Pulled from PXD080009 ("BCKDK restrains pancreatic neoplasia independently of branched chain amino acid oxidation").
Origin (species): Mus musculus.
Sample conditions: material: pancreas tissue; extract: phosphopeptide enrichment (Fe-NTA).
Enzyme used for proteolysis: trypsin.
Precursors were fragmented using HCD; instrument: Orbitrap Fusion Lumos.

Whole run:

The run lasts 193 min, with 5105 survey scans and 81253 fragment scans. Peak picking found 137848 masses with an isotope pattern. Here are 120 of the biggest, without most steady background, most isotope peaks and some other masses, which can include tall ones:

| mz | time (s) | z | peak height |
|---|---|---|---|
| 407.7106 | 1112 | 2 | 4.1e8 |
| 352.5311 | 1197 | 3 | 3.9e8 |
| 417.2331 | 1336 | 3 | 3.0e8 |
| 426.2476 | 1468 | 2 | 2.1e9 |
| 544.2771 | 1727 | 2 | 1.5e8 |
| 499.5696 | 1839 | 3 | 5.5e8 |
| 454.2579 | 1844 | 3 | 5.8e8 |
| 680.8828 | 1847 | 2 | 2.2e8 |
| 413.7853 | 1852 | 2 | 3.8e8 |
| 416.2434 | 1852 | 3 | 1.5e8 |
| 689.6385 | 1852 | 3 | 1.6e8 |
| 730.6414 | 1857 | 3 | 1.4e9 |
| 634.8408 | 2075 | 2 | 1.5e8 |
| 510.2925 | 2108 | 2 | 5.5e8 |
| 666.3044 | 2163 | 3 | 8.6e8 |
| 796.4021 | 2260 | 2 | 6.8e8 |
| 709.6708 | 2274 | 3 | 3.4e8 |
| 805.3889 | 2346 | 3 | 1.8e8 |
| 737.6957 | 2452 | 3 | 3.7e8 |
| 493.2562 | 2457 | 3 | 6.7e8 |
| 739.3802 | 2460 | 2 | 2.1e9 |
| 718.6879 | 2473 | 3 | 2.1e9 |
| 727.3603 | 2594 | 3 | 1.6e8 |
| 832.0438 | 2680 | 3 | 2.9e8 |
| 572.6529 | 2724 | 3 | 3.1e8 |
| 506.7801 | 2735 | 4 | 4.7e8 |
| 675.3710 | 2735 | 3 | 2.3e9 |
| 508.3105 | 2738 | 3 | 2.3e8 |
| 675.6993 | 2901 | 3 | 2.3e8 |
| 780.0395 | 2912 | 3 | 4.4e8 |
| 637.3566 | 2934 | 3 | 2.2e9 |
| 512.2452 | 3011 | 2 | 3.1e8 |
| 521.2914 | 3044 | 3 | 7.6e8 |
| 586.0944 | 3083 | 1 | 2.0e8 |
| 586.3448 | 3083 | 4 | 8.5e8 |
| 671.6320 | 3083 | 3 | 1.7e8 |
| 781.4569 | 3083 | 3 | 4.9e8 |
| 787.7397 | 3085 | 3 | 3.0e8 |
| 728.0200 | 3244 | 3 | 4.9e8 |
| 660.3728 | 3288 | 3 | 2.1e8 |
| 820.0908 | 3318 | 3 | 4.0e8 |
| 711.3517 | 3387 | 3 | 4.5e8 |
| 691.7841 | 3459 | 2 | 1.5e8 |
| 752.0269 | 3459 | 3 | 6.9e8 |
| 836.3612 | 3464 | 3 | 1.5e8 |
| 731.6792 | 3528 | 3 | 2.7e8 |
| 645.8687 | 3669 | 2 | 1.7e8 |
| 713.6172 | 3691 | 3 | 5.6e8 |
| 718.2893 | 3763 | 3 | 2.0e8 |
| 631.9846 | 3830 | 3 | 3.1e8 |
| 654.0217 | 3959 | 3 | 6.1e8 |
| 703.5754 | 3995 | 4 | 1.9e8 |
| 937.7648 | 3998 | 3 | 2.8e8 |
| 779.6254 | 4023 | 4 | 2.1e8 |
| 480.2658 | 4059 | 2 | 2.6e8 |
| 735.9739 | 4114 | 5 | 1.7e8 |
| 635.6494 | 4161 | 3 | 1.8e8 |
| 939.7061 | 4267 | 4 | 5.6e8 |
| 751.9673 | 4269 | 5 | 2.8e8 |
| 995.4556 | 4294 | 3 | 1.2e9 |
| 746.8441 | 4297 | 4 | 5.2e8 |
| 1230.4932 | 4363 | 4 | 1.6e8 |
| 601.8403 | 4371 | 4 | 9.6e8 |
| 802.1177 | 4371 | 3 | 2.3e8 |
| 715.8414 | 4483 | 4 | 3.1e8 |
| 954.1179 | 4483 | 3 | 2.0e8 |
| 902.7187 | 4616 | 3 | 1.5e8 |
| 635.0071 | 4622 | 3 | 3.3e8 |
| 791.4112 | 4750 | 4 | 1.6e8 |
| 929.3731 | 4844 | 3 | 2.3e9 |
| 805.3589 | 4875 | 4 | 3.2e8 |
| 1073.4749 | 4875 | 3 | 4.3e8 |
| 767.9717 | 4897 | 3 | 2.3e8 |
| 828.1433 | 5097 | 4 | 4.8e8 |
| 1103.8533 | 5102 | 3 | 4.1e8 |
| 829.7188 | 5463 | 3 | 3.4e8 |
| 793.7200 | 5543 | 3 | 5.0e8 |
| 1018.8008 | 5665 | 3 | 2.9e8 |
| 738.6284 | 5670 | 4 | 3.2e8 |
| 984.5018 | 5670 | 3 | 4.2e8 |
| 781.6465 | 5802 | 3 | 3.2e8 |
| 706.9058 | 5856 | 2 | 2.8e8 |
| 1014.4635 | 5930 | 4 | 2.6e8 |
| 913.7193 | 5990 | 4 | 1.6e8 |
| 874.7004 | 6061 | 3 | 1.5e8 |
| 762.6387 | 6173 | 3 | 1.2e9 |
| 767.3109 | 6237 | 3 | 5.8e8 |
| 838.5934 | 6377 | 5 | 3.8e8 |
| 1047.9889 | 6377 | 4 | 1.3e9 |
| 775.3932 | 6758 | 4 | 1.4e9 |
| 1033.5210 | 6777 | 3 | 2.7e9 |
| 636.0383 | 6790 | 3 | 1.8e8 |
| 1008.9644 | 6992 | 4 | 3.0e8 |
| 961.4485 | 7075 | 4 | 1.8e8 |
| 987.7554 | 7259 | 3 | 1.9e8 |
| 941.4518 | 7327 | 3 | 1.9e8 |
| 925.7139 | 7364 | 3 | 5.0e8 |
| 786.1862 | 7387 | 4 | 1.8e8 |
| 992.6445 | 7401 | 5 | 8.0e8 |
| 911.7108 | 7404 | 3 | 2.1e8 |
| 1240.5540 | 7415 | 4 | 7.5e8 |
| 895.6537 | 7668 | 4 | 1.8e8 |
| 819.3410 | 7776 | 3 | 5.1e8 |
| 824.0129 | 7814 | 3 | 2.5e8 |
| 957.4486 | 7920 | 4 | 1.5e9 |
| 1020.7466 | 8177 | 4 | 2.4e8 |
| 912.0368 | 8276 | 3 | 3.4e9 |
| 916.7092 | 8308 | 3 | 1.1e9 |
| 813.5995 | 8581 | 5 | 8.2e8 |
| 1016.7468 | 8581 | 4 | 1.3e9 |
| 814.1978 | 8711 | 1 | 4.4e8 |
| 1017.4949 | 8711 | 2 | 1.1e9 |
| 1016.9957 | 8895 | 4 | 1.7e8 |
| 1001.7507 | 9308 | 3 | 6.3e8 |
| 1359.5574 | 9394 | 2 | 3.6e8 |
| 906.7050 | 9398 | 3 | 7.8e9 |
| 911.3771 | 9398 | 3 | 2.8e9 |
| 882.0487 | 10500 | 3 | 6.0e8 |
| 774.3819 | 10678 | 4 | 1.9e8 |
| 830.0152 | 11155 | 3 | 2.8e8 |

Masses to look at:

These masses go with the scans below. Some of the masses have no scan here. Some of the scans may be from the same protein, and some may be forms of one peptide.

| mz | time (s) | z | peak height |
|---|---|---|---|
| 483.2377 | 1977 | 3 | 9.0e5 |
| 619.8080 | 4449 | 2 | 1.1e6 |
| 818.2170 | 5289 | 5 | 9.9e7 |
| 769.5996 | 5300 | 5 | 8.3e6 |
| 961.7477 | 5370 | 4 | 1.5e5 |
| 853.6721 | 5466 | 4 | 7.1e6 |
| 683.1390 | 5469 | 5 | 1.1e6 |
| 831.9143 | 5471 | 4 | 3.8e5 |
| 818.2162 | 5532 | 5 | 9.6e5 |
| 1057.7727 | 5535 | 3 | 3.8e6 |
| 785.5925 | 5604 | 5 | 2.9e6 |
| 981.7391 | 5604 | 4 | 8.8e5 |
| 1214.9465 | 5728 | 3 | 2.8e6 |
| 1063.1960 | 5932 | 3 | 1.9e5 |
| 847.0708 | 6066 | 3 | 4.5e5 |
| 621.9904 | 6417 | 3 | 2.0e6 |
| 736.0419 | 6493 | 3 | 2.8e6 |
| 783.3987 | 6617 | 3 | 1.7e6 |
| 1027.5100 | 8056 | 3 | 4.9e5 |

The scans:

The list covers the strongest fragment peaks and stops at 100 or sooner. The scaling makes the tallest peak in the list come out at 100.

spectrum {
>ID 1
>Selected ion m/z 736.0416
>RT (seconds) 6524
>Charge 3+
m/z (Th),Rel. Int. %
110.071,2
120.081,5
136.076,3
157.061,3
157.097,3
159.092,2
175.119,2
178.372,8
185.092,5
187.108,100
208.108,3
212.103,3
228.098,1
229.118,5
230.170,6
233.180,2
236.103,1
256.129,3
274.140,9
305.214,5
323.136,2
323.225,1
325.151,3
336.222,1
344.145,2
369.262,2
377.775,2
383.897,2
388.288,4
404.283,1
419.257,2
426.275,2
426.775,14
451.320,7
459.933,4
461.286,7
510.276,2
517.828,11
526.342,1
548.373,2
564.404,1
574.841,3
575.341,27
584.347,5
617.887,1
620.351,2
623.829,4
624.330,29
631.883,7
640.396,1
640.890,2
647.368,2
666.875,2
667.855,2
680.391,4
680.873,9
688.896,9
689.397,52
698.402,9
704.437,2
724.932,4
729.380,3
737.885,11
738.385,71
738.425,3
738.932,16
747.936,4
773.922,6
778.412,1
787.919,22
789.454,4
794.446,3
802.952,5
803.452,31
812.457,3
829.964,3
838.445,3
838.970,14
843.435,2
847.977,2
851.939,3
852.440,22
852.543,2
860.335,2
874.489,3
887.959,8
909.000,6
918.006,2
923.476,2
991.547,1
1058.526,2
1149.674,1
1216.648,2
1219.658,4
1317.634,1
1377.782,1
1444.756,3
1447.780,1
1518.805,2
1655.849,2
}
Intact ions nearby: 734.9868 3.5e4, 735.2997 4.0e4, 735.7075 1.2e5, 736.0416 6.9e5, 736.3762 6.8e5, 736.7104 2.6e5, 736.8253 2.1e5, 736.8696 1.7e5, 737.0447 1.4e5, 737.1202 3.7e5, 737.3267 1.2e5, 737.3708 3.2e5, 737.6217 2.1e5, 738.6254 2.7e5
Call: [TMTpro]-K[TMTpro]DS[Phospho]LDLDVEAASSPA
Probability correct: 0.99
Explained peaks: 187.108 is y2, 274.140 is y3, 369.262 is b1 2+, 852.543 is b2, 426.775 is b2 2+, 510.276 is b3 2+, 624.330 is b5 2+, 680.873 is b6 2+, 738.385 is b7 2+, 787.919 is b8 2+, 852.440 is b9 2+, 887.959 is b10 2+, 923.476 is b11 2+, 256.129 is y3-H2O, 461.286 is b3-H3PO4 2+, 517.828 is b4-H3PO4 2+, 1149.674 is b5-H3PO4, 575.341 is b5-H3PO4 2+, 631.883 is b6-H3PO4 2+, 1377.782 is b7-H3PO4, 689.397 is b7-H3PO4 2+, 729.380 is b7-H2O 2+, 738.932 is b8-H3PO4 2+, 803.452 is b9-H3PO4 2+, 843.435 is b9-H2O 2+, 838.970 is b10-H3PO4 2+, 874.489 is b11-H3PO4 2+, 918.006 is b12-H3PO4 2+, 991.547 is a3, 157.097 is int. SP-CO, 185.092 is int. SP, 229.118 is int. LD, 344.145 is int. DLD, 305.214 is tag ion

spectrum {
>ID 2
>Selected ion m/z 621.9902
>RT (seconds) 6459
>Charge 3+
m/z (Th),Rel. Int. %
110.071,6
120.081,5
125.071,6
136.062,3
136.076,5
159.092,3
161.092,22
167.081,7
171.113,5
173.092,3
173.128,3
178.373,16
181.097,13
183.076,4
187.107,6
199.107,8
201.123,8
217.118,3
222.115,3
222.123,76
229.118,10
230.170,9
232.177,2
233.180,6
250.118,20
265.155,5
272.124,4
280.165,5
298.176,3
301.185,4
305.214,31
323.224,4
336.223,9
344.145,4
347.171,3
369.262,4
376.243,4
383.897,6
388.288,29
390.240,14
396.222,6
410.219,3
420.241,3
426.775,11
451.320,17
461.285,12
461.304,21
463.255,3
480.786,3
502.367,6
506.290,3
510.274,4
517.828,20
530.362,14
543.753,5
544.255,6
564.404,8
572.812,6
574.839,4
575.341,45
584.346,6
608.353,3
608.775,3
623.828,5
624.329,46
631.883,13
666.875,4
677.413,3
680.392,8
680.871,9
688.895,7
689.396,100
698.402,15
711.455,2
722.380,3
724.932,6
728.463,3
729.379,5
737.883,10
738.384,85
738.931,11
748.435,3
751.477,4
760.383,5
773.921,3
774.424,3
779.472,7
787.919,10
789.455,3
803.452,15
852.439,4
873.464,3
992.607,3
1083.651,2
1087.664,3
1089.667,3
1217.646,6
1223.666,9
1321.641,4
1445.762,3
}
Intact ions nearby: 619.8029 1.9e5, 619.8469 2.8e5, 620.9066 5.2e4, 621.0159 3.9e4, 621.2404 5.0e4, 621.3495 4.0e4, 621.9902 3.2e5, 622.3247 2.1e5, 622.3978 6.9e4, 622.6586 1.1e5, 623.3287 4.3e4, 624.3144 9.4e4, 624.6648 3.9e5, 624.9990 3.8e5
Relative to scan 1, this peptide measures about 342.15 Da lighter. Shared peaks include that scan's b1 2+, b2 2+, b3 2+, b5 2+, b6 2+, b7 2+, b8 2+ and b9 2+.
Call: [TMTpro]-K[TMTpro]DS[Phospho]LDLDVEAA
Probability correct: 0.99
Explained peaks: 161.092 is y2, 369.262 is b1 2+, 426.775 is b2 2+, 510.274 is b3 2+, 624.329 is b5 2+, 680.871 is b6 2+, 738.384 is b7 2+, 787.919 is b8 2+, 852.439 is b9 2+, 272.124 is y3-H2O, 461.285 is b3-H3PO4 2+, 517.828 is b4-H3PO4 2+, 575.341 is b5-H3PO4 2+, 631.883 is b6-H3PO4 2+, 689.396 is b7-H3PO4 2+, 729.379 is b7-H2O 2+, 738.931 is b8-H3PO4 2+, 803.452 is b9-H3PO4 2+, 201.123 is int. LD-CO, 229.118 is int. LD, 344.145 is int. DLD, 305.214 is tag ion

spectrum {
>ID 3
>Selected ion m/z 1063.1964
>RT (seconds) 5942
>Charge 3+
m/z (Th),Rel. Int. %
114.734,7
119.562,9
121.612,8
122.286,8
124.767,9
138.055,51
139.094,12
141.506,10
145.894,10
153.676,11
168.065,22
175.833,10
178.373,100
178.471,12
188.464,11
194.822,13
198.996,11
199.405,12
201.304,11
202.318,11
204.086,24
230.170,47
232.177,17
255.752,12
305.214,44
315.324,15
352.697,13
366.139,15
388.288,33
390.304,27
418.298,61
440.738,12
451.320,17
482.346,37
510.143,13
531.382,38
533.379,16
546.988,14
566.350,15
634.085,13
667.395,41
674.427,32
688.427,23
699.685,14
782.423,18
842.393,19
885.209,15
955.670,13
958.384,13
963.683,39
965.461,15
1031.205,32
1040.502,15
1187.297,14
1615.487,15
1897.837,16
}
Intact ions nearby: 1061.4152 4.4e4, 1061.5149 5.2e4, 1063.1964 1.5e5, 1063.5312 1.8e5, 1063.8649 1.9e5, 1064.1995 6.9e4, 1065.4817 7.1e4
Call: [TMTpro]-LLK[TMTpro]PGEEPS[Phospho]EYTDEEDTK[TMTpro]D
Probability correct: 0.45
Other candidates: [TMTpro]-LLK[TMTpro]PGEEPSEYT[Phospho]DEEDTK[TMTpro]D (confidence 0.25); [TMTpro]-LLK[TMTpro]PGEEPSEY[Phospho]TDEEDTK[TMTpro]D (confidence 0.20)
Explained peaks (top candidate): 566.350 is y2, 667.395 is y3, 782.423 is y4, 1040.502 is y6, 418.298 is b1, 531.382 is b2, 963.683 is b3, 482.346 is b3 2+, 688.427 is b7 2+, 390.304 is a1, 305.214 is tag ion

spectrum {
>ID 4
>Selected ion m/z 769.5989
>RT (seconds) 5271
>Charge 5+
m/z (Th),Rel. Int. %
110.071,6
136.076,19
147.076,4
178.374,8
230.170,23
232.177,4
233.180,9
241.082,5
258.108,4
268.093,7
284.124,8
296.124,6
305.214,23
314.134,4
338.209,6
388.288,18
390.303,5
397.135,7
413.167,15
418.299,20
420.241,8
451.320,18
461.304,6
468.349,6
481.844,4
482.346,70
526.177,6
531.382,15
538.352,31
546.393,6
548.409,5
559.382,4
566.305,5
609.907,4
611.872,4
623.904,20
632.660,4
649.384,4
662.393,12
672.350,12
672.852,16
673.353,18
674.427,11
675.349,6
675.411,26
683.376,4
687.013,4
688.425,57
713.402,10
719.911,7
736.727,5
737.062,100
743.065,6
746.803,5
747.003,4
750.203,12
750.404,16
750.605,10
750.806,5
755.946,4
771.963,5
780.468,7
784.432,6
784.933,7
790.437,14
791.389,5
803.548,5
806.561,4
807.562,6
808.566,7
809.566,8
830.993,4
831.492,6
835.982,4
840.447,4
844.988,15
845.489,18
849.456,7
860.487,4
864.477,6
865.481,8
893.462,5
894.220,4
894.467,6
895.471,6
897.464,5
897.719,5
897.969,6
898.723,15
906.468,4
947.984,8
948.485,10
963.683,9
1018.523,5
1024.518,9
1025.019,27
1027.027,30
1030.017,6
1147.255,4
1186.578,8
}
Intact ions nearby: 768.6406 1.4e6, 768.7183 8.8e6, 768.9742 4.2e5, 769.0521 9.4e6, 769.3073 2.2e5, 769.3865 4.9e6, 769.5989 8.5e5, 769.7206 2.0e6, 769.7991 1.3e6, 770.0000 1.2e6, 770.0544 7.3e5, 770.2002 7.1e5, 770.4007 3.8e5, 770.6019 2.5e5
Call: [TMTpro]-LLK[TMTpro]PGEEPSEYT[Phospho]DEEDTK[TMTpro]DHSK[TMTpro]
Probability correct: 0.60
Other candidates: [TMTpro]-LLK[TMTpro]PGEEPSEY[Phospho]TDEEDTK[TMTpro]DHSK[TMTpro] (confidence 0.35)
Explained peaks (top candidate): 451.320 is y1, 538.352 is y2, 675.411 is y3, 338.209 is y3 2+, 790.437 is y4, 611.872 is y5 2+, 662.393 is y6 2+, 719.911 is y7 2+, 784.432 is y8 2+, 566.305 is y9 3+, 906.468 is y10 2+, 418.299 is b1, 531.382 is b2, 963.683 is b3, 482.346 is b3 2+, 559.382 is b5 2+, 623.904 is b6 2+, 688.425 is b7 2+, 780.468 is b9 2+, 844.988 is b10 2+, 840.447 is y9-NH3 2+, 897.464 is y10-H2O 2+, 947.984 is y11-H3PO4 2+, 835.982 is b10-H2O 2+, 390.303 is a1, 284.124 is int. PGE, 296.124 is int. EPS-H2O, 314.134 is int. EPS, 413.167 is int. PGEE, 649.384 is int. DTK[TMTpro], 110.071 is imm. H, 136.076 is imm. Y, 305.214 is tag ion, 784.933 is y8 2+ isotope, 845.489 is b10 2+ isotope, 897.969 is y10-H2O 2+ isotope, 948.485 is y11-H3PO4 2+ isotope

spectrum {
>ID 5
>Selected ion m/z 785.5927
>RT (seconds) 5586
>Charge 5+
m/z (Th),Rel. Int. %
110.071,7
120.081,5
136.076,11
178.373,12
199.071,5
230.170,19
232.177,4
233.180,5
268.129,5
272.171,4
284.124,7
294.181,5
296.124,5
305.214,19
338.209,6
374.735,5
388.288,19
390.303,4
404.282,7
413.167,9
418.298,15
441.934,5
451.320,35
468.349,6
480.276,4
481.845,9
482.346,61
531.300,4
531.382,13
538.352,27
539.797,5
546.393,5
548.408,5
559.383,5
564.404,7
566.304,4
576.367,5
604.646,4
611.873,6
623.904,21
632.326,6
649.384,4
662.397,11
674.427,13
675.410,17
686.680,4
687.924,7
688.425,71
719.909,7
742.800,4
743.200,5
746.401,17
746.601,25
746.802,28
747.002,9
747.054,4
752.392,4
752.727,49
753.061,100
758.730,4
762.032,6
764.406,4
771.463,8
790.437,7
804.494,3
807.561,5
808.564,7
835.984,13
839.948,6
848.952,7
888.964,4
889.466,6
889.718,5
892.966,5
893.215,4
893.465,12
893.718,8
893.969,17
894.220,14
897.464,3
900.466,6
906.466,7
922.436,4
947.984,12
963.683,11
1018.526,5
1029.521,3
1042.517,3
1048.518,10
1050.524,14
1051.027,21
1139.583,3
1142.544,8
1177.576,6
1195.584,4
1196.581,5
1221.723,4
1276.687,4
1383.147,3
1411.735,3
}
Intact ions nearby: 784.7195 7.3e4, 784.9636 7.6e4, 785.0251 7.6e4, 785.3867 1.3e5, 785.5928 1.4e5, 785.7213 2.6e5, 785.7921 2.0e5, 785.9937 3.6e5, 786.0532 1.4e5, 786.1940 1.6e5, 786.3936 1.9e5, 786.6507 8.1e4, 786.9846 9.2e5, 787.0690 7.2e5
Call: [TMTpro]-LLK[TMTpro]PGEEPS[Phospho]EYT[Phospho]DEEDTK[TMTpro]DHSK[TMTpro]
Probability correct: 0.95
Explained peaks: 451.320 is y1, 538.352 is y2, 675.410 is y3, 338.209 is y3 2+, 790.437 is y4, 611.873 is y5 2+, 662.397 is y6 2+, 441.934 is y6 3+, 719.909 is y7 2+, 480.276 is y7 3+, 848.952 is y9 2+, 566.304 is y9 3+, 906.466 is y10 2+, 604.646 is y10 3+, 418.298 is b1, 531.382 is b2, 963.683 is b3, 482.346 is b3 2+, 559.383 is b5 2+, 623.904 is b6 2+, 688.425 is b7 2+, 839.948 is y9-H2O 2+, 897.464 is y10-H2O 2+, 947.984 is y11-H3PO4 2+, 1029.521 is y12-H3PO4 2+, 771.463 is b9-H3PO4 2+, 835.984 is b10-H3PO4 2+, 390.303 is a1, 284.124 is int. PGE, 413.167 is int. PGEE, 649.384 is int. DTK[TMTpro], 764.406 is int. DTK[TMTpro]D, 110.071 is imm. H, 136.076 is imm. Y, 305.214 is tag ion

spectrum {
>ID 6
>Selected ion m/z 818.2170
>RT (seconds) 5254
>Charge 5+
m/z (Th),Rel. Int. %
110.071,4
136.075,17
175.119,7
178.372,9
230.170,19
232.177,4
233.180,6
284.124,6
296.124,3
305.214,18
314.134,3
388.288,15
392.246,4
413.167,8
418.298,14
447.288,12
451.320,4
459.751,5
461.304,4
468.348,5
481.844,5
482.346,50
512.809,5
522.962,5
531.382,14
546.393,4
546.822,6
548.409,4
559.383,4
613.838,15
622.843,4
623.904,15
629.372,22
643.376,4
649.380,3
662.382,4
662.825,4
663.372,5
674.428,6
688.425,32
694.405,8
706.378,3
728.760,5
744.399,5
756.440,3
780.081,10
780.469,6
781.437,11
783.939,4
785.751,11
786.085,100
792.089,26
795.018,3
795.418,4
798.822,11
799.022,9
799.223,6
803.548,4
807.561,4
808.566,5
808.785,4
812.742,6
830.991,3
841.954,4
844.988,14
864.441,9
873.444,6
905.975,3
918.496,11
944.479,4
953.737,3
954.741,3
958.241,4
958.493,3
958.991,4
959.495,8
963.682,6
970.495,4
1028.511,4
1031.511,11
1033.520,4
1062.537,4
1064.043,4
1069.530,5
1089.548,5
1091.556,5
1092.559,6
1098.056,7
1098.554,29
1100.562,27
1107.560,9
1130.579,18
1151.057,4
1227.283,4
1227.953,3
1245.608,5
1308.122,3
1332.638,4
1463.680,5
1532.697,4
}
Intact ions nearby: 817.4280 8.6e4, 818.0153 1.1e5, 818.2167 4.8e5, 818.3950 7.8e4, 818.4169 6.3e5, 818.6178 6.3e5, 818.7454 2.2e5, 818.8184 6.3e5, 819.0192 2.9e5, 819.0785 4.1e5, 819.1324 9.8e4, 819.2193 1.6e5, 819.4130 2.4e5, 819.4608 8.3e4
Compared with scan 5, the neutral mass is about 163.12 Da heavier. Recurring here: that scan's b1, b2, b3, b3 2+, b5 2+, b6 2+ and b7 2+.
Call: [TMTpro]-LLK[TMTpro]PGEEPSEYT[Phospho]DEEDTK[TMTpro]DHSK[TMTpro]QD
Probability correct: 0.80
Other candidates: [TMTpro]-LLK[TMTpro]PGEEPSEY[Phospho]TDEEDTK[TMTpro]DHSK[TMTpro]QD (confidence 0.15)
Explained peaks (top candidate): 694.405 is y3, 781.437 is y4, 918.496 is y5, 459.751 is y5 2+, 1033.520 is y6, 783.939 is y8 2+, 522.962 is y8 3+, 905.975 is y10 2+, 970.495 is y11 2+, 418.298 is b1, 531.382 is b2, 963.682 is b3, 482.346 is b3 2+, 559.383 is b5 2+, 623.904 is b6 2+, 688.425 is b7 2+, 780.469 is b9 2+, 844.988 is b10 2+, 1069.530 is y13-H3PO4 2+, 1151.057 is y14-H3PO4 2+, 284.124 is int. PGE, 296.124 is int. EPS-H2O, 314.134 is int. EPS, 413.167 is int. PGEE, 649.380 is int. DTK[TMTpro], 110.071 is imm. H, 136.075 is imm. Y, 305.214 is tag ion

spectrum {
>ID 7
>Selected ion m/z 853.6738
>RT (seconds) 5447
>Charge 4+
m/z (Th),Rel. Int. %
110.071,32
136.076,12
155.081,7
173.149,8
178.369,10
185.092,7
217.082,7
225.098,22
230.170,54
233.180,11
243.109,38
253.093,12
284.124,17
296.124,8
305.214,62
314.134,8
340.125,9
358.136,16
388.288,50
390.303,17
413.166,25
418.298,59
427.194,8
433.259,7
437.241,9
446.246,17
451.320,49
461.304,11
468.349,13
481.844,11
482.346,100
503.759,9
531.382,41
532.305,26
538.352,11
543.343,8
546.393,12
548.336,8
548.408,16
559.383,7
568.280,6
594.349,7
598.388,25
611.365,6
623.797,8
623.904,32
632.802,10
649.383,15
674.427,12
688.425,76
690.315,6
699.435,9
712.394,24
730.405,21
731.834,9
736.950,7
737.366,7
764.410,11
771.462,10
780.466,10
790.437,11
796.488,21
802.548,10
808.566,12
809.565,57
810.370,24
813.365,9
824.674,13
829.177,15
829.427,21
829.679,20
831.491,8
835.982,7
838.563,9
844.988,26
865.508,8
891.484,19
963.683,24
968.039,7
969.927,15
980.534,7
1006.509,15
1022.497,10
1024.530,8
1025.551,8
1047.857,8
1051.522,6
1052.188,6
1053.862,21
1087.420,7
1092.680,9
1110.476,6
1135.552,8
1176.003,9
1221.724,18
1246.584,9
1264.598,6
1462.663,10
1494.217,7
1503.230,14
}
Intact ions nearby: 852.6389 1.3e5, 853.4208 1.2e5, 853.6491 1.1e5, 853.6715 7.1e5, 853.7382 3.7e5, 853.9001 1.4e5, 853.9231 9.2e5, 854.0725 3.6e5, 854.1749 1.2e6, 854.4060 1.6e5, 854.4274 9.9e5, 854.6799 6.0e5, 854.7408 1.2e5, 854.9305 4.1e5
Against scan 5, this peptide measures about 512.26 Da lighter. The peaks in common include that scan's b1, b2, b3, b3 2+, b5 2+, b6 2+ and b7 2+.
Call: [TMTpro]-LLK[TMTpro]PGEEPSEYT[Phospho]DEEDTK[TMTpro]DHS
Probability correct: 0.98
Explained peaks: 243.109 is y2, 358.136 is y3, 790.437 is y4, 891.484 is y5, 446.246 is y5 2+, 1006.509 is y6, 503.759 is y6 2+, 1135.552 is y7, 568.280 is y7 2+, 1264.598 is y8, 632.802 is y8 2+, 690.315 is y9 2+, 418.298 is b1, 531.382 is b2, 963.683 is b3, 482.346 is b3 2+, 559.383 is b5 2+, 623.904 is b6 2+, 688.425 is b7 2+, 736.950 is b8 2+, 780.466 is b9 2+, 844.988 is b10 2+, 225.098 is y2-H2O, 340.125 is y3-H2O, 437.241 is y5-H2O 2+, 1246.584 is y8-H2O, 623.797 is y8-H2O 2+, 1462.663 is y10-H3PO4, 731.834 is y10-H3PO4 2+, 813.365 is y11-H3PO4 2+, 969.927 is y14-H3PO4 2+, 1176.003 is y18-H3PO4 2+, 771.462 is b9-H2O 2+, 835.982 is b10-H2O 2+, 968.039 is b12-H3PO4 2+, 1025.551 is b13-H3PO4 2+, 390.303 is a1, 829.177 is p-H3PO4 4+, 155.081 is int. PG, 185.092 is int. PS, 217.082 is int. SE, 253.093 is int. DH, 284.124 is int. PGE, 296.124 is int. EPS-H2O, 314.134 is int. EPS, 413.166 is int. PGEE, 546.393 is int. LK[TMTpro], 548.336 is int. K[TMTpro]D, 649.383 is int. DTK[TMTpro], 764.410 is int. DTK[TMTpro]D, 110.071 is imm. H, 136.076 is imm. Y, 305.214 is tag ion, 829.427 is p-H3PO4 4+ isotope, 829.679 is p-H3PO4 4+ 2nd isotope

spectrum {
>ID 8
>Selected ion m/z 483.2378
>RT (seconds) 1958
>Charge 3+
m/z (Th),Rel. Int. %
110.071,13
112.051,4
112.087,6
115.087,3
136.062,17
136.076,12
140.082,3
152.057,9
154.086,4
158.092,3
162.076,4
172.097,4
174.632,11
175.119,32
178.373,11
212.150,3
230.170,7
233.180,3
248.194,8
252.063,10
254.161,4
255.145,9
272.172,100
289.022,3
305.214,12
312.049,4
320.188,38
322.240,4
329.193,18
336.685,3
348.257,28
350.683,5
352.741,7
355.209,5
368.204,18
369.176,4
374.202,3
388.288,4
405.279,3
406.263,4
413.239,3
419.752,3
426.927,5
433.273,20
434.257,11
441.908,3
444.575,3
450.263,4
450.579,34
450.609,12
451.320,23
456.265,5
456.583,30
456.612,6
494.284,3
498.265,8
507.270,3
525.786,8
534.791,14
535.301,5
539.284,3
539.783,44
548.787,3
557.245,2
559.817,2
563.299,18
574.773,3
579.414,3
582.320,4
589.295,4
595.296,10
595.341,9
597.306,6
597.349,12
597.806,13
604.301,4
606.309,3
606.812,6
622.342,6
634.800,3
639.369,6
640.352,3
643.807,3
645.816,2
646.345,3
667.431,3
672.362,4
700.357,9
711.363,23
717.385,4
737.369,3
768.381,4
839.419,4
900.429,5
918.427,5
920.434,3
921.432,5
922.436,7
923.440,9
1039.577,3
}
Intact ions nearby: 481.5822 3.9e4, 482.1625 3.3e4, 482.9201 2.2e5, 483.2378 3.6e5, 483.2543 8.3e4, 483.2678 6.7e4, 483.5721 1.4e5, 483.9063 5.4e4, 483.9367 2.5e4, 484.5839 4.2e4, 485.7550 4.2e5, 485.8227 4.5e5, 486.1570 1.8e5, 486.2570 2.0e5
Call: [TMTpro]-QYDGART[Phospho]PR
Probability correct: 0.99
Explained peaks: 175.119 is y1, 272.172 is y2, 369.176 is y6 2+, 433.273 is b1, 711.363 is b3, 768.381 is b4, 839.419 is b5, 498.265 is b6 2+, 158.092 is y1-NH3, 254.161 is y2-H2O, 255.145 is y2-NH3, 355.209 is y3-H3PO4, 639.369 is y6-H3PO4, 320.188 is y6-H3PO4 2+, 539.783 is b7-H3PO4 2+, 405.279 is a1, 450.579 is p-H3PO4 3+, 112.087 is imm. R-NH3, 136.076 is imm. Y, 305.214 is tag ion

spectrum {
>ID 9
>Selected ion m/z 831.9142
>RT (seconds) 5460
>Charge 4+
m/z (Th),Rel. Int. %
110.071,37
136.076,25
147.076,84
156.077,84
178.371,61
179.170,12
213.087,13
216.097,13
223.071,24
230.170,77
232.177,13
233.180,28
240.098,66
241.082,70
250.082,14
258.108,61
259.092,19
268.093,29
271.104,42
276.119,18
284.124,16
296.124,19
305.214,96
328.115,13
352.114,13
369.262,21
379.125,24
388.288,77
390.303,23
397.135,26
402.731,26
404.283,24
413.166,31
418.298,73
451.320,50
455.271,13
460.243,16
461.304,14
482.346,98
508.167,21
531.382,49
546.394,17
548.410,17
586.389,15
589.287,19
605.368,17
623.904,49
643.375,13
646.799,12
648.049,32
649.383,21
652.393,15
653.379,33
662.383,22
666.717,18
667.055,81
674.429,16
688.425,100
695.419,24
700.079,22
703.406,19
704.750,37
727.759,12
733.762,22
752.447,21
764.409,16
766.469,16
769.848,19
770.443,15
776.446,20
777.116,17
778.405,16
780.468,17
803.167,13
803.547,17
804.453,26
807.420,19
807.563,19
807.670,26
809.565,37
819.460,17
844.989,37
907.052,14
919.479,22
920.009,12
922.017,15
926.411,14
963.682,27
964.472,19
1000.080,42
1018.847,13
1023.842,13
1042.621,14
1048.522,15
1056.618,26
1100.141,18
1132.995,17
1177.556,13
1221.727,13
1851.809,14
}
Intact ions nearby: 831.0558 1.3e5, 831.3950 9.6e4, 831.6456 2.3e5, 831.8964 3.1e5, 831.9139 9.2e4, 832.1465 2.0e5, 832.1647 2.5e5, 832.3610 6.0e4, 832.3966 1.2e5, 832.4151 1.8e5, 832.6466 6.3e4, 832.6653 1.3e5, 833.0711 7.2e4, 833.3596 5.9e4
Relative to scan 7, the neutral mass is about 87.04 Da lighter. Recurring here: scan 7's b1, b2, b3, b3 2+, b6 2+, b7 2+, b9 2+ and b10 2+. Shifted by that mass, divided by the ion's charge: that scan's y3 to 271.104 (y2 here), y4 to 703.406 (y3 here), y5 to 804.453 (y4 here), y5 2+ to 402.731 (y4 2+ here), y6 to 919.479 (y5 here).
Call: [TMTpro]-LLK[TMTpro]PGEEPSEYT[Phospho]DEEDTK[TMTpro]DH
Probability correct: 0.98
Explained peaks: 156.077 is y1, 271.104 is y2, 703.406 is y3, 804.453 is y4, 402.731 is y4 2+, 919.479 is y5, 460.243 is y5 2+, 1048.522 is y6, 1177.556 is y7, 589.287 is y7 2+, 646.799 is y8 2+, 418.298 is b1, 531.382 is b2, 963.682 is b3, 482.346 is b3 2+, 623.904 is b6 2+, 688.425 is b7 2+, 780.468 is b9 2+, 844.989 is b10 2+, 1018.847 is b18 3+, 769.848 is y10-H3PO4 2+, 1851.809 is y13-H3PO4, 926.411 is y13-H3PO4 2+, 390.303 is a1, 807.420 is p-H3PO4 4+, 284.124 is int. PGE, 413.166 is int. PGEE, 649.383 is int. DTK[TMTpro], 764.409 is int. DTK[TMTpro]D, 110.071 is imm. H, 136.076 is imm. Y, 305.214 is tag ion, 807.670 is p-H3PO4 4+ isotope

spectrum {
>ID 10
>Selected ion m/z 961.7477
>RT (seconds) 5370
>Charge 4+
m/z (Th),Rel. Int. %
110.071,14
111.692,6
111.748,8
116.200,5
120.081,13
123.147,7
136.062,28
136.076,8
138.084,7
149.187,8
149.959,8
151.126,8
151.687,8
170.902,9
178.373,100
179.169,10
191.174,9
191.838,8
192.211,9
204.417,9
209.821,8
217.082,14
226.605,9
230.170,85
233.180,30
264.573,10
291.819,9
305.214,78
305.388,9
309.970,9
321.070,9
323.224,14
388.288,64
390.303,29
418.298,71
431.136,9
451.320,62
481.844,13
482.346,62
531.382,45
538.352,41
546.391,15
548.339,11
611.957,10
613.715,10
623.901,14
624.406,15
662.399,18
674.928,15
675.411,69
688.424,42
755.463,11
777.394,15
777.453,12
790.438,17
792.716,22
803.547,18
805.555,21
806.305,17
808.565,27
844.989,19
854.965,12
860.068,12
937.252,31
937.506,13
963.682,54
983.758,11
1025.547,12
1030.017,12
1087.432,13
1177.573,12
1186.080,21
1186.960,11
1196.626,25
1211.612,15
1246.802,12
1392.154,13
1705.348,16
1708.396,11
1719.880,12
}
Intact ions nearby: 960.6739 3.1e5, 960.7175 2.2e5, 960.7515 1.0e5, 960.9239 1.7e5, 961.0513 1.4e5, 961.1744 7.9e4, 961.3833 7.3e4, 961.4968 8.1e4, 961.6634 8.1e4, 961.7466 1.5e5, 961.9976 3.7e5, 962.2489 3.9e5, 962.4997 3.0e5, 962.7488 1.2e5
Compared with scan 5, the neutral mass is about 79.97 Da lighter. Recurring here: that scan's b3 2+, b6 2+, b7 2+, y1, y2, y3, y4 and y6 2+.
Call: [TMTpro]-LLK[TMTpro]PGEEPSEYT[Phospho]DEEDTK[TMTpro]DHSK[TMTpro]
Probability correct: 0.80
Other candidates: [TMTpro]-LLK[TMTpro]PGEEPS[Phospho]EYTDEEDTK[TMTpro]DHSK[TMTpro] (confidence 0.15)
Explained peaks (top candidate): 451.320 is y1, 538.352 is y2, 675.411 is y3, 790.438 is y4, 662.399 is y6 2+, 418.298 is b1, 531.382 is b2, 963.682 is b3, 482.346 is b3 2+, 1246.802 is b6, 623.901 is b6 2+, 688.424 is b7 2+, 844.989 is b10 2+, 1186.080 is y15-H3PO4 2+, 1392.154 is y19-H3PO4 2+, 1025.547 is b13-H3PO4 2+, 390.303 is a1, 937.252 is p-H3PO4 4+, 110.071 is imm. H, 136.076 is imm. Y, 305.214 is tag ion, 624.406 is b6 2+ isotope, 937.506 is p-H3PO4 4+ isotope

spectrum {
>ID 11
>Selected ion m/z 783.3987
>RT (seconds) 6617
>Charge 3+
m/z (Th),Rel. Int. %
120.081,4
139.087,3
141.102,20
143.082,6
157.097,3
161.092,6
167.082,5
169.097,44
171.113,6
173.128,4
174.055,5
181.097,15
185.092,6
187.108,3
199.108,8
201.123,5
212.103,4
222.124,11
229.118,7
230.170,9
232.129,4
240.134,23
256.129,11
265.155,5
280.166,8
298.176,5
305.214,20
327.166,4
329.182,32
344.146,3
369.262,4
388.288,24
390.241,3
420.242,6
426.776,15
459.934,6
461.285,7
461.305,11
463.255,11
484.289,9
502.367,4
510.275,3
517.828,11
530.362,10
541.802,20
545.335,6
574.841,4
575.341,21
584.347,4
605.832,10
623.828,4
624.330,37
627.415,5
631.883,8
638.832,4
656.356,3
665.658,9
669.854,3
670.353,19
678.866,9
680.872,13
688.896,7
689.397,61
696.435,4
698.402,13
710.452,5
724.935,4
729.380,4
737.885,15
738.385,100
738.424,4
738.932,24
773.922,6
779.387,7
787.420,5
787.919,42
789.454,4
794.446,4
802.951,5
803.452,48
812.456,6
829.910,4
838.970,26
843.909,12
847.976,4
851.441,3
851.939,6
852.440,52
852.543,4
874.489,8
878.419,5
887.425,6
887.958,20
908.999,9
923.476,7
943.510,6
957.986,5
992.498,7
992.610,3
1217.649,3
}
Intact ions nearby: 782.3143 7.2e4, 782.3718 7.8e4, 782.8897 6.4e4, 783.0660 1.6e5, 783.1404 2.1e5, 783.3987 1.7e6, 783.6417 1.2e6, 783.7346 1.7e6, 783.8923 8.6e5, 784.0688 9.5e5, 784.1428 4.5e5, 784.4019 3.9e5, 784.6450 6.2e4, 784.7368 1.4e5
Relative to scan 1, this peptide measures about 142.07 Da heavier. Recurring here: that scan's b3 2+, b5 2+, b6 2+, b7 2+, b8 2+, b9 2+, b10 2+ and b11 2+. Moved by the same mass: scan 1's y2 to 329.182 (y4 here).
Call: [TMTpro]-K[TMTpro]DS[Phospho]LDLDVEAASSPAAA
Probability correct: 0.99
Explained peaks: 161.092 is y2, 232.129 is y3, 329.182 is y4, 369.262 is b1 2+, 852.543 is b2, 426.776 is b2 2+, 510.275 is b3 2+, 624.330 is b5 2+, 680.872 is b6 2+, 738.385 is b7 2+, 787.919 is b8 2+, 852.440 is b9 2+, 887.958 is b10 2+, 923.476 is b11 2+, 143.082 is y2-H2O, 461.285 is b3-H3PO4 2+, 517.828 is b4-H3PO4 2+, 575.341 is b5-H3PO4 2+, 631.883 is b6-H3PO4 2+, 689.397 is b7-H3PO4 2+, 729.380 is b7-H2O 2+, 738.932 is b8-H3PO4 2+, 803.452 is b9-H3PO4 2+, 838.970 is b10-H3PO4 2+, 874.489 is b11-H3PO4 2+, 957.986 is b12-H2O 2+, 141.102 is int. PA-CO, 157.097 is int. SP-CO, 167.082 is int. SP-H2O, 169.097 is int. PA, 185.092 is int. SP, 201.123 is int. LD-CO, 229.118 is int. LD, 240.134 is int. PAA, 256.129 is int. SPA, 327.166 is int. SPAA, 344.146 is int. DLD, 305.214 is tag ion

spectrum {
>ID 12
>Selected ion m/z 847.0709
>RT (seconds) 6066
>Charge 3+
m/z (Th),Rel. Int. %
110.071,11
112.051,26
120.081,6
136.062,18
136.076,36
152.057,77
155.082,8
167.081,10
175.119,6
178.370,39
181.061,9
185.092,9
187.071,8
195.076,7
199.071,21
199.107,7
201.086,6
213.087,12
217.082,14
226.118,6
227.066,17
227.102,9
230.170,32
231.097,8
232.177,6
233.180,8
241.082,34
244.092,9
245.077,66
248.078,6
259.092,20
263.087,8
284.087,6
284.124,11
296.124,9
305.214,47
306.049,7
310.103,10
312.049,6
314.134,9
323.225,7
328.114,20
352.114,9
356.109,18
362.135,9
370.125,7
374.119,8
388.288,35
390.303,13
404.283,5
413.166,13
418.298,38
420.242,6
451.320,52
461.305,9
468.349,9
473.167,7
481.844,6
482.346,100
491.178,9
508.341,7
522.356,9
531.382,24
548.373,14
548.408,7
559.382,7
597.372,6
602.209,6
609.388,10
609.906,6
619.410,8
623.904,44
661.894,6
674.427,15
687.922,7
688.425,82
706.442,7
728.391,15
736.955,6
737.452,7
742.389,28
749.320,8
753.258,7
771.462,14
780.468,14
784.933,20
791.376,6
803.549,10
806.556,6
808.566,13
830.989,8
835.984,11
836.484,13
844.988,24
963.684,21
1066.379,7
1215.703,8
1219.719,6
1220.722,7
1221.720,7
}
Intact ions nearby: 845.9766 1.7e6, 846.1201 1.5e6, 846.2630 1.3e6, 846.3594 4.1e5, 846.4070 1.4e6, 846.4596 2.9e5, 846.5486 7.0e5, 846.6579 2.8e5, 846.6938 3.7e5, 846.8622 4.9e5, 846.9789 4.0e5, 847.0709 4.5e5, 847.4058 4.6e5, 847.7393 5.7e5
Against scan 9, the neutral mass is about 785.44 Da lighter. Shared peaks include that scan's b1, b2, b3, b3 2+, b6 2+, b7 2+, b9 2+ and b10 2+. Shifted by that mass: that scan's y6 to 263.087 (y2 here).
Call: [TMTpro]-LLK[TMTpro]PGEEPSEYT[Phospho]DEED
Probability correct: 0.65
Other candidates: [TMTpro]-LLK[TMTpro]PGEEPS[Phospho]EYTDEED (confidence 0.30)
Explained peaks (top candidate): 263.087 is y2, 418.298 is b1, 531.382 is b2, 963.684 is b3, 482.346 is b3 2+, 559.382 is b5 2+, 623.904 is b6 2+, 688.425 is b7 2+, 736.955 is b8 2+, 780.468 is b9 2+, 844.988 is b10 2+, 245.077 is y2-H2O, 374.119 is y3-H2O, 753.258 is y6-H3PO4, 1066.379 is y9-H3PO4, 522.356 is b4-NH3 2+, 771.462 is b9-H2O 2+, 835.984 is b10-H2O 2+, 836.484 is b10-NH3 2+, 390.303 is a1, 284.124 is int. PGE, 296.124 is int. EPS-H2O, 314.134 is int. EPS, 413.166 is int. PGEE, 136.076 is imm. Y, 305.214 is tag ion, 737.452 is b8 2+ isotope

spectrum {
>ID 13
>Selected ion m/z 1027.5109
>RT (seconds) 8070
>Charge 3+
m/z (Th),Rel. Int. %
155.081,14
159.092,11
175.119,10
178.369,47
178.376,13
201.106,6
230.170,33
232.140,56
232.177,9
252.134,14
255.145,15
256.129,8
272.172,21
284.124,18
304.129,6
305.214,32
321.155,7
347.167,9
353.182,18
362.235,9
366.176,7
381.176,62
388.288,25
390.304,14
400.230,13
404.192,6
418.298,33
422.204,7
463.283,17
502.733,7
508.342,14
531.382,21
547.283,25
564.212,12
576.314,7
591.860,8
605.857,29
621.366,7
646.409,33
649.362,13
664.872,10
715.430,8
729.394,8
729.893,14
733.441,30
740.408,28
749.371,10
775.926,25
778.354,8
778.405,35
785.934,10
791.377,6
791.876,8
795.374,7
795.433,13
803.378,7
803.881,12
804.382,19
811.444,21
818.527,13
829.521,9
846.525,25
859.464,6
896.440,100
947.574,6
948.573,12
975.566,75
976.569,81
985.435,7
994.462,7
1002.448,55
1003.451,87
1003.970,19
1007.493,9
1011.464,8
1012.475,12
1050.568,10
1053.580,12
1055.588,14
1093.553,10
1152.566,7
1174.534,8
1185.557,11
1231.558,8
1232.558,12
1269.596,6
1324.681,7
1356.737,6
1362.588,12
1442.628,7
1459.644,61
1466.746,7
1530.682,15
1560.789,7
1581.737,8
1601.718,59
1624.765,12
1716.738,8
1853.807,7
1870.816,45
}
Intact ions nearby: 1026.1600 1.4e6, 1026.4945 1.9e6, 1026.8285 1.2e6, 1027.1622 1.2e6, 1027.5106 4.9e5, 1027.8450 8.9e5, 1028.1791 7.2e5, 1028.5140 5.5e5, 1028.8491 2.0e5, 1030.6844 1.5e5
Call: [TMTpro]-GTWEK[TMTpro]PGDAAPMGYDFWYQPR
Probability correct: 0.99
Explained peaks: 175.119 is y1, 272.172 is y2, 400.230 is y3, 749.371 is y5, 896.440 is y6, 1011.464 is y7, 1174.534 is y8, 1231.558 is y9, 1362.588 is y10, 1459.644 is y11, 1530.682 is y12, 1601.718 is y13, 1716.738 is y14, 1870.816 is y16, 362.235 is b1, 463.283 is b2, 649.362 is b3, 778.405 is b4, 605.857 is b5 2+, 740.408 is b8 2+, 775.926 is b9 2+, 811.444 is b10 2+, 255.145 is y2-NH3, 1442.628 is y11-NH3, 1853.807 is y16-NH3, 621.366 is a3, 564.212 is int. PMGYD, 159.092 is imm. W, 305.214 is tag ion, 1232.558 is y9 isotope

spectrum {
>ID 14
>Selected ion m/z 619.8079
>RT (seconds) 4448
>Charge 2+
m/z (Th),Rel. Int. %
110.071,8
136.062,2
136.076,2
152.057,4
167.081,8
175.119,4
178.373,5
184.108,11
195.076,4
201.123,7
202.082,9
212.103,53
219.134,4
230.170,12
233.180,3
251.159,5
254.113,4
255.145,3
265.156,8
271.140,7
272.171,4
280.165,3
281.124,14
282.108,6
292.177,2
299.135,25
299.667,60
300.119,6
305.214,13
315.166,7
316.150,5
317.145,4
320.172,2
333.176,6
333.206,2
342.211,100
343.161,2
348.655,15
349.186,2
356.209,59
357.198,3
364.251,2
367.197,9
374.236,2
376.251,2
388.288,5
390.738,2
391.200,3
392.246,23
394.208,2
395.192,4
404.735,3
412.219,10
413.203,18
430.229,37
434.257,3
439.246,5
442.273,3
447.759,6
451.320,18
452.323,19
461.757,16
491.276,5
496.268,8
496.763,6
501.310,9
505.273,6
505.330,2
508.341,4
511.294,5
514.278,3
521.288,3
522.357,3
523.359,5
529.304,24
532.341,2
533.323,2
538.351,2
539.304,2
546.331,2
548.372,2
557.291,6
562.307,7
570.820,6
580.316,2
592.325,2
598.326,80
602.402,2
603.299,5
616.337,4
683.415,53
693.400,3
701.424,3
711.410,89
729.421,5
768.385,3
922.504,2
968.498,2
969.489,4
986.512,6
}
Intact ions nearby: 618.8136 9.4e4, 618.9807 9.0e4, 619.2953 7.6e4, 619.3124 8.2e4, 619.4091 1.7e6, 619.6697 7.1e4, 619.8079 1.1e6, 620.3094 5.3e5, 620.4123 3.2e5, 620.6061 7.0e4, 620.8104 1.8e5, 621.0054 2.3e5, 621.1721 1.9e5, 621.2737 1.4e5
Call: [TMTpro]-SHS[Phospho]LPNSL
Probability correct: 0.99
Explained peaks: 219.134 is y2, 333.176 is y3, 430.229 is y4, 392.246 is b1, 529.304 is b2, 201.123 is y2-H2O, 315.166 is y3-H2O, 316.150 is y3-NH3, 412.219 is y4-H2O, 413.203 is y4-NH3, 511.294 is b2-H2O, 598.326 is b3-H3PO4, 711.410 is b4-H3PO4, 356.209 is b4-H3PO4 2+, 404.735 is b5-H3PO4 2+, 922.504 is b6-H3PO4, 461.757 is b6-H3PO4 2+, 505.273 is b7-H3PO4 2+, 364.251 is a1, 501.310 is a2, 570.820 is p-H3PO4 2+, 281.124 is int. PNS-H2O, 299.135 is int. PNS, 110.071 is imm. H, 305.214 is tag ion

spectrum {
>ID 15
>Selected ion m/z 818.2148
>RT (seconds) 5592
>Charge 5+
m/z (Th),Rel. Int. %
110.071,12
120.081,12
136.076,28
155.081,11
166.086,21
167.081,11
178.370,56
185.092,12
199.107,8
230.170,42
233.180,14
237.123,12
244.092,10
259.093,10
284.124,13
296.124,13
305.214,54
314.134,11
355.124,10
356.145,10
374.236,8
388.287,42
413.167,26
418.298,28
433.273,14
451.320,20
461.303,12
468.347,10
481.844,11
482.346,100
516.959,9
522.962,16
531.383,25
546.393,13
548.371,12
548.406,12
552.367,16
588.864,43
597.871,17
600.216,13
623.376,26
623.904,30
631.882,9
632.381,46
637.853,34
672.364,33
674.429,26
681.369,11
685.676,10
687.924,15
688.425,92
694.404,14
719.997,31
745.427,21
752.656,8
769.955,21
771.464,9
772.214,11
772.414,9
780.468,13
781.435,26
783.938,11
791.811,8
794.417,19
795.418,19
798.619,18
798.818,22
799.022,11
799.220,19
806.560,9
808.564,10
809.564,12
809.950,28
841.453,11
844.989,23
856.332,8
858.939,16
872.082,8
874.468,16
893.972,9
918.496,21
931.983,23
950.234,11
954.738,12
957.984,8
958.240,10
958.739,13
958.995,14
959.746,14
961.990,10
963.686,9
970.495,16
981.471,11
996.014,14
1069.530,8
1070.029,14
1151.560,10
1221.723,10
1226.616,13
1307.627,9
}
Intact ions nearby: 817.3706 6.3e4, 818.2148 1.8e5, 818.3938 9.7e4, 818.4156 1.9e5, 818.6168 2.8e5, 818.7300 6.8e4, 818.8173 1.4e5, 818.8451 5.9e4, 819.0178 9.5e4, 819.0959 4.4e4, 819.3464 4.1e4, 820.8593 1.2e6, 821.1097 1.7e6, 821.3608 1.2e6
Relative to scan 5, this peptide measures about 163.11 Da heavier. The peaks in common include that scan's b1, b2, b3, b3 2+, b6 2+ and b7 2+.
Call: [TMTpro]-LLK[TMTpro]PGEEPSEYT[Phospho]DEEDTK[TMTpro]DHSK[TMTpro]QD
Probability correct: 0.55
Other candidates: [TMTpro]-LLK[TMTpro]PGEEPSEY[Phospho]TDEEDTK[TMTpro]DHSK[TMTpro]QD (confidence 0.40)
Explained peaks (top candidate): 694.404 is y3, 781.435 is y4, 918.496 is y5, 783.938 is y8 2+, 522.962 is y8 3+, 841.453 is y9 2+, 970.495 is y11 2+, 685.676 is y12 3+, 418.298 is b1, 531.383 is b2, 963.686 is b3, 482.346 is b3 2+, 623.904 is b6 2+, 688.425 is b7 2+, 780.468 is b9 2+, 844.989 is b10 2+, 244.092 is y2-H2O, 961.990 is y11-NH3 2+, 1069.530 is y13-H3PO4 2+, 1307.627 is y17-H3PO4 2+, 771.464 is b9-H2O 2+, 798.619 is p-H3PO4 5+, 284.124 is int. PGE, 296.124 is int. EPS-H2O, 314.134 is int. EPS, 356.145 is int. EEP, 413.167 is int. PGEE, 110.071 is imm. H, 136.076 is imm. Y, 305.214 is tag ion, 798.818 is p-H3PO4 5+ isotope, 799.022 is p-H3PO4 5+ 2nd isotope, 799.220 is p-H3PO4 5+ 3rd isotope, 1070.029 is y13-H3PO4 2+ isotope

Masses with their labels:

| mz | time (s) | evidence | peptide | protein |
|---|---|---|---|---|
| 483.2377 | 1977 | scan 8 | [TMTpro]-QYDGART[Phospho]PR | Pgrmc2 |
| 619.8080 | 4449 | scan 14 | [TMTpro]-SHS[Phospho]LPNSL | Rmdn3 |
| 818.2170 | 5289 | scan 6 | [TMTpro]-LLK[TMTpro]PGEEPSEYT[Phospho]DEEDTK[TMTpro]DHSK[TMTpro]QD (site uncertain) | Pgrmc2 |
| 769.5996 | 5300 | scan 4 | [TMTpro]-LLK[TMTpro]PGEEPSEYT[Phospho]DEEDTK[TMTpro]DHSK[TMTpro] (site uncertain) | Pgrmc2 |
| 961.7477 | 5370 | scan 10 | [TMTpro]-LLK[TMTpro]PGEEPSEYT[Phospho]DEEDTK[TMTpro]DHSK[TMTpro] (site uncertain) | Pgrmc2 |
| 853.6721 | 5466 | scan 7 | [TMTpro]-LLK[TMTpro]PGEEPSEYT[Phospho]DEEDTK[TMTpro]DHS | Pgrmc2 |
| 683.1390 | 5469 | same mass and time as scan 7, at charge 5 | [TMTpro]-LLK[TMTpro]PGEEPSEYT[Phospho]DEEDTK[TMTpro]DHS | Pgrmc2 |
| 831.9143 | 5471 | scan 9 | [TMTpro]-LLK[TMTpro]PGEEPSEYT[Phospho]DEEDTK[TMTpro]DH | Pgrmc2 |
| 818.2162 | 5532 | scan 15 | [TMTpro]-LLK[TMTpro]PGEEPSEYT[Phospho]DEEDTK[TMTpro]DHSK[TMTpro]QD (site uncertain) | Pgrmc2 |
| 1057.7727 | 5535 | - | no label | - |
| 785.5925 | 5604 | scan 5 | [TMTpro]-LLK[TMTpro]PGEEPS[Phospho]EYT[Phospho]DEEDTK[TMTpro]DHSK[TMTpro] | Pgrmc2 |
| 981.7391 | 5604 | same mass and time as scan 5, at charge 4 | [TMTpro]-LLK[TMTpro]PGEEPS[Phospho]EYT[Phospho]DEEDTK[TMTpro]DHSK[TMTpro] | Pgrmc2 |
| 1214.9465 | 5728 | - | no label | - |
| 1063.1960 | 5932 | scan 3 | [TMTpro]-LLK[TMTpro]PGEEPS[Phospho]EYTDEEDTK[TMTpro]D (site uncertain) | Pgrmc2 |
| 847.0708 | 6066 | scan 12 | [TMTpro]-LLK[TMTpro]PGEEPSEYT[Phospho]DEED (site uncertain) | Pgrmc2 |
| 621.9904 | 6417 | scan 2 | [TMTpro]-K[TMTpro]DS[Phospho]LDLDVEAA | Rmdn3 |
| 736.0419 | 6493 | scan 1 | [TMTpro]-K[TMTpro]DS[Phospho]LDLDVEAASSPA | Rmdn3 |
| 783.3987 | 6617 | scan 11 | [TMTpro]-K[TMTpro]DS[Phospho]LDLDVEAASSPAAA | Rmdn3 |
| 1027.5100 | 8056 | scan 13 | [TMTpro]-GTWEK[TMTpro]PGDAAPMGYDFWYQPR | Selenbp1 |

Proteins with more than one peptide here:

- Scans 1, 2, 11 and 14: 4 peptides of Regulator of microtubule dynamics protein 3 (Rmdn3, Q3UJU9). These scans cover residues 44-51 and 210-226 of its 470 residues.
- Scans 3, 4, 5, 6, 7, 8, 9, 10, 12 and 15: 7 peptides of Membrane-associated progesterone receptor component 2 (Pgrmc2, Q80UU9). These scans cover residues 104-112 and 194-217 of its 217 residues.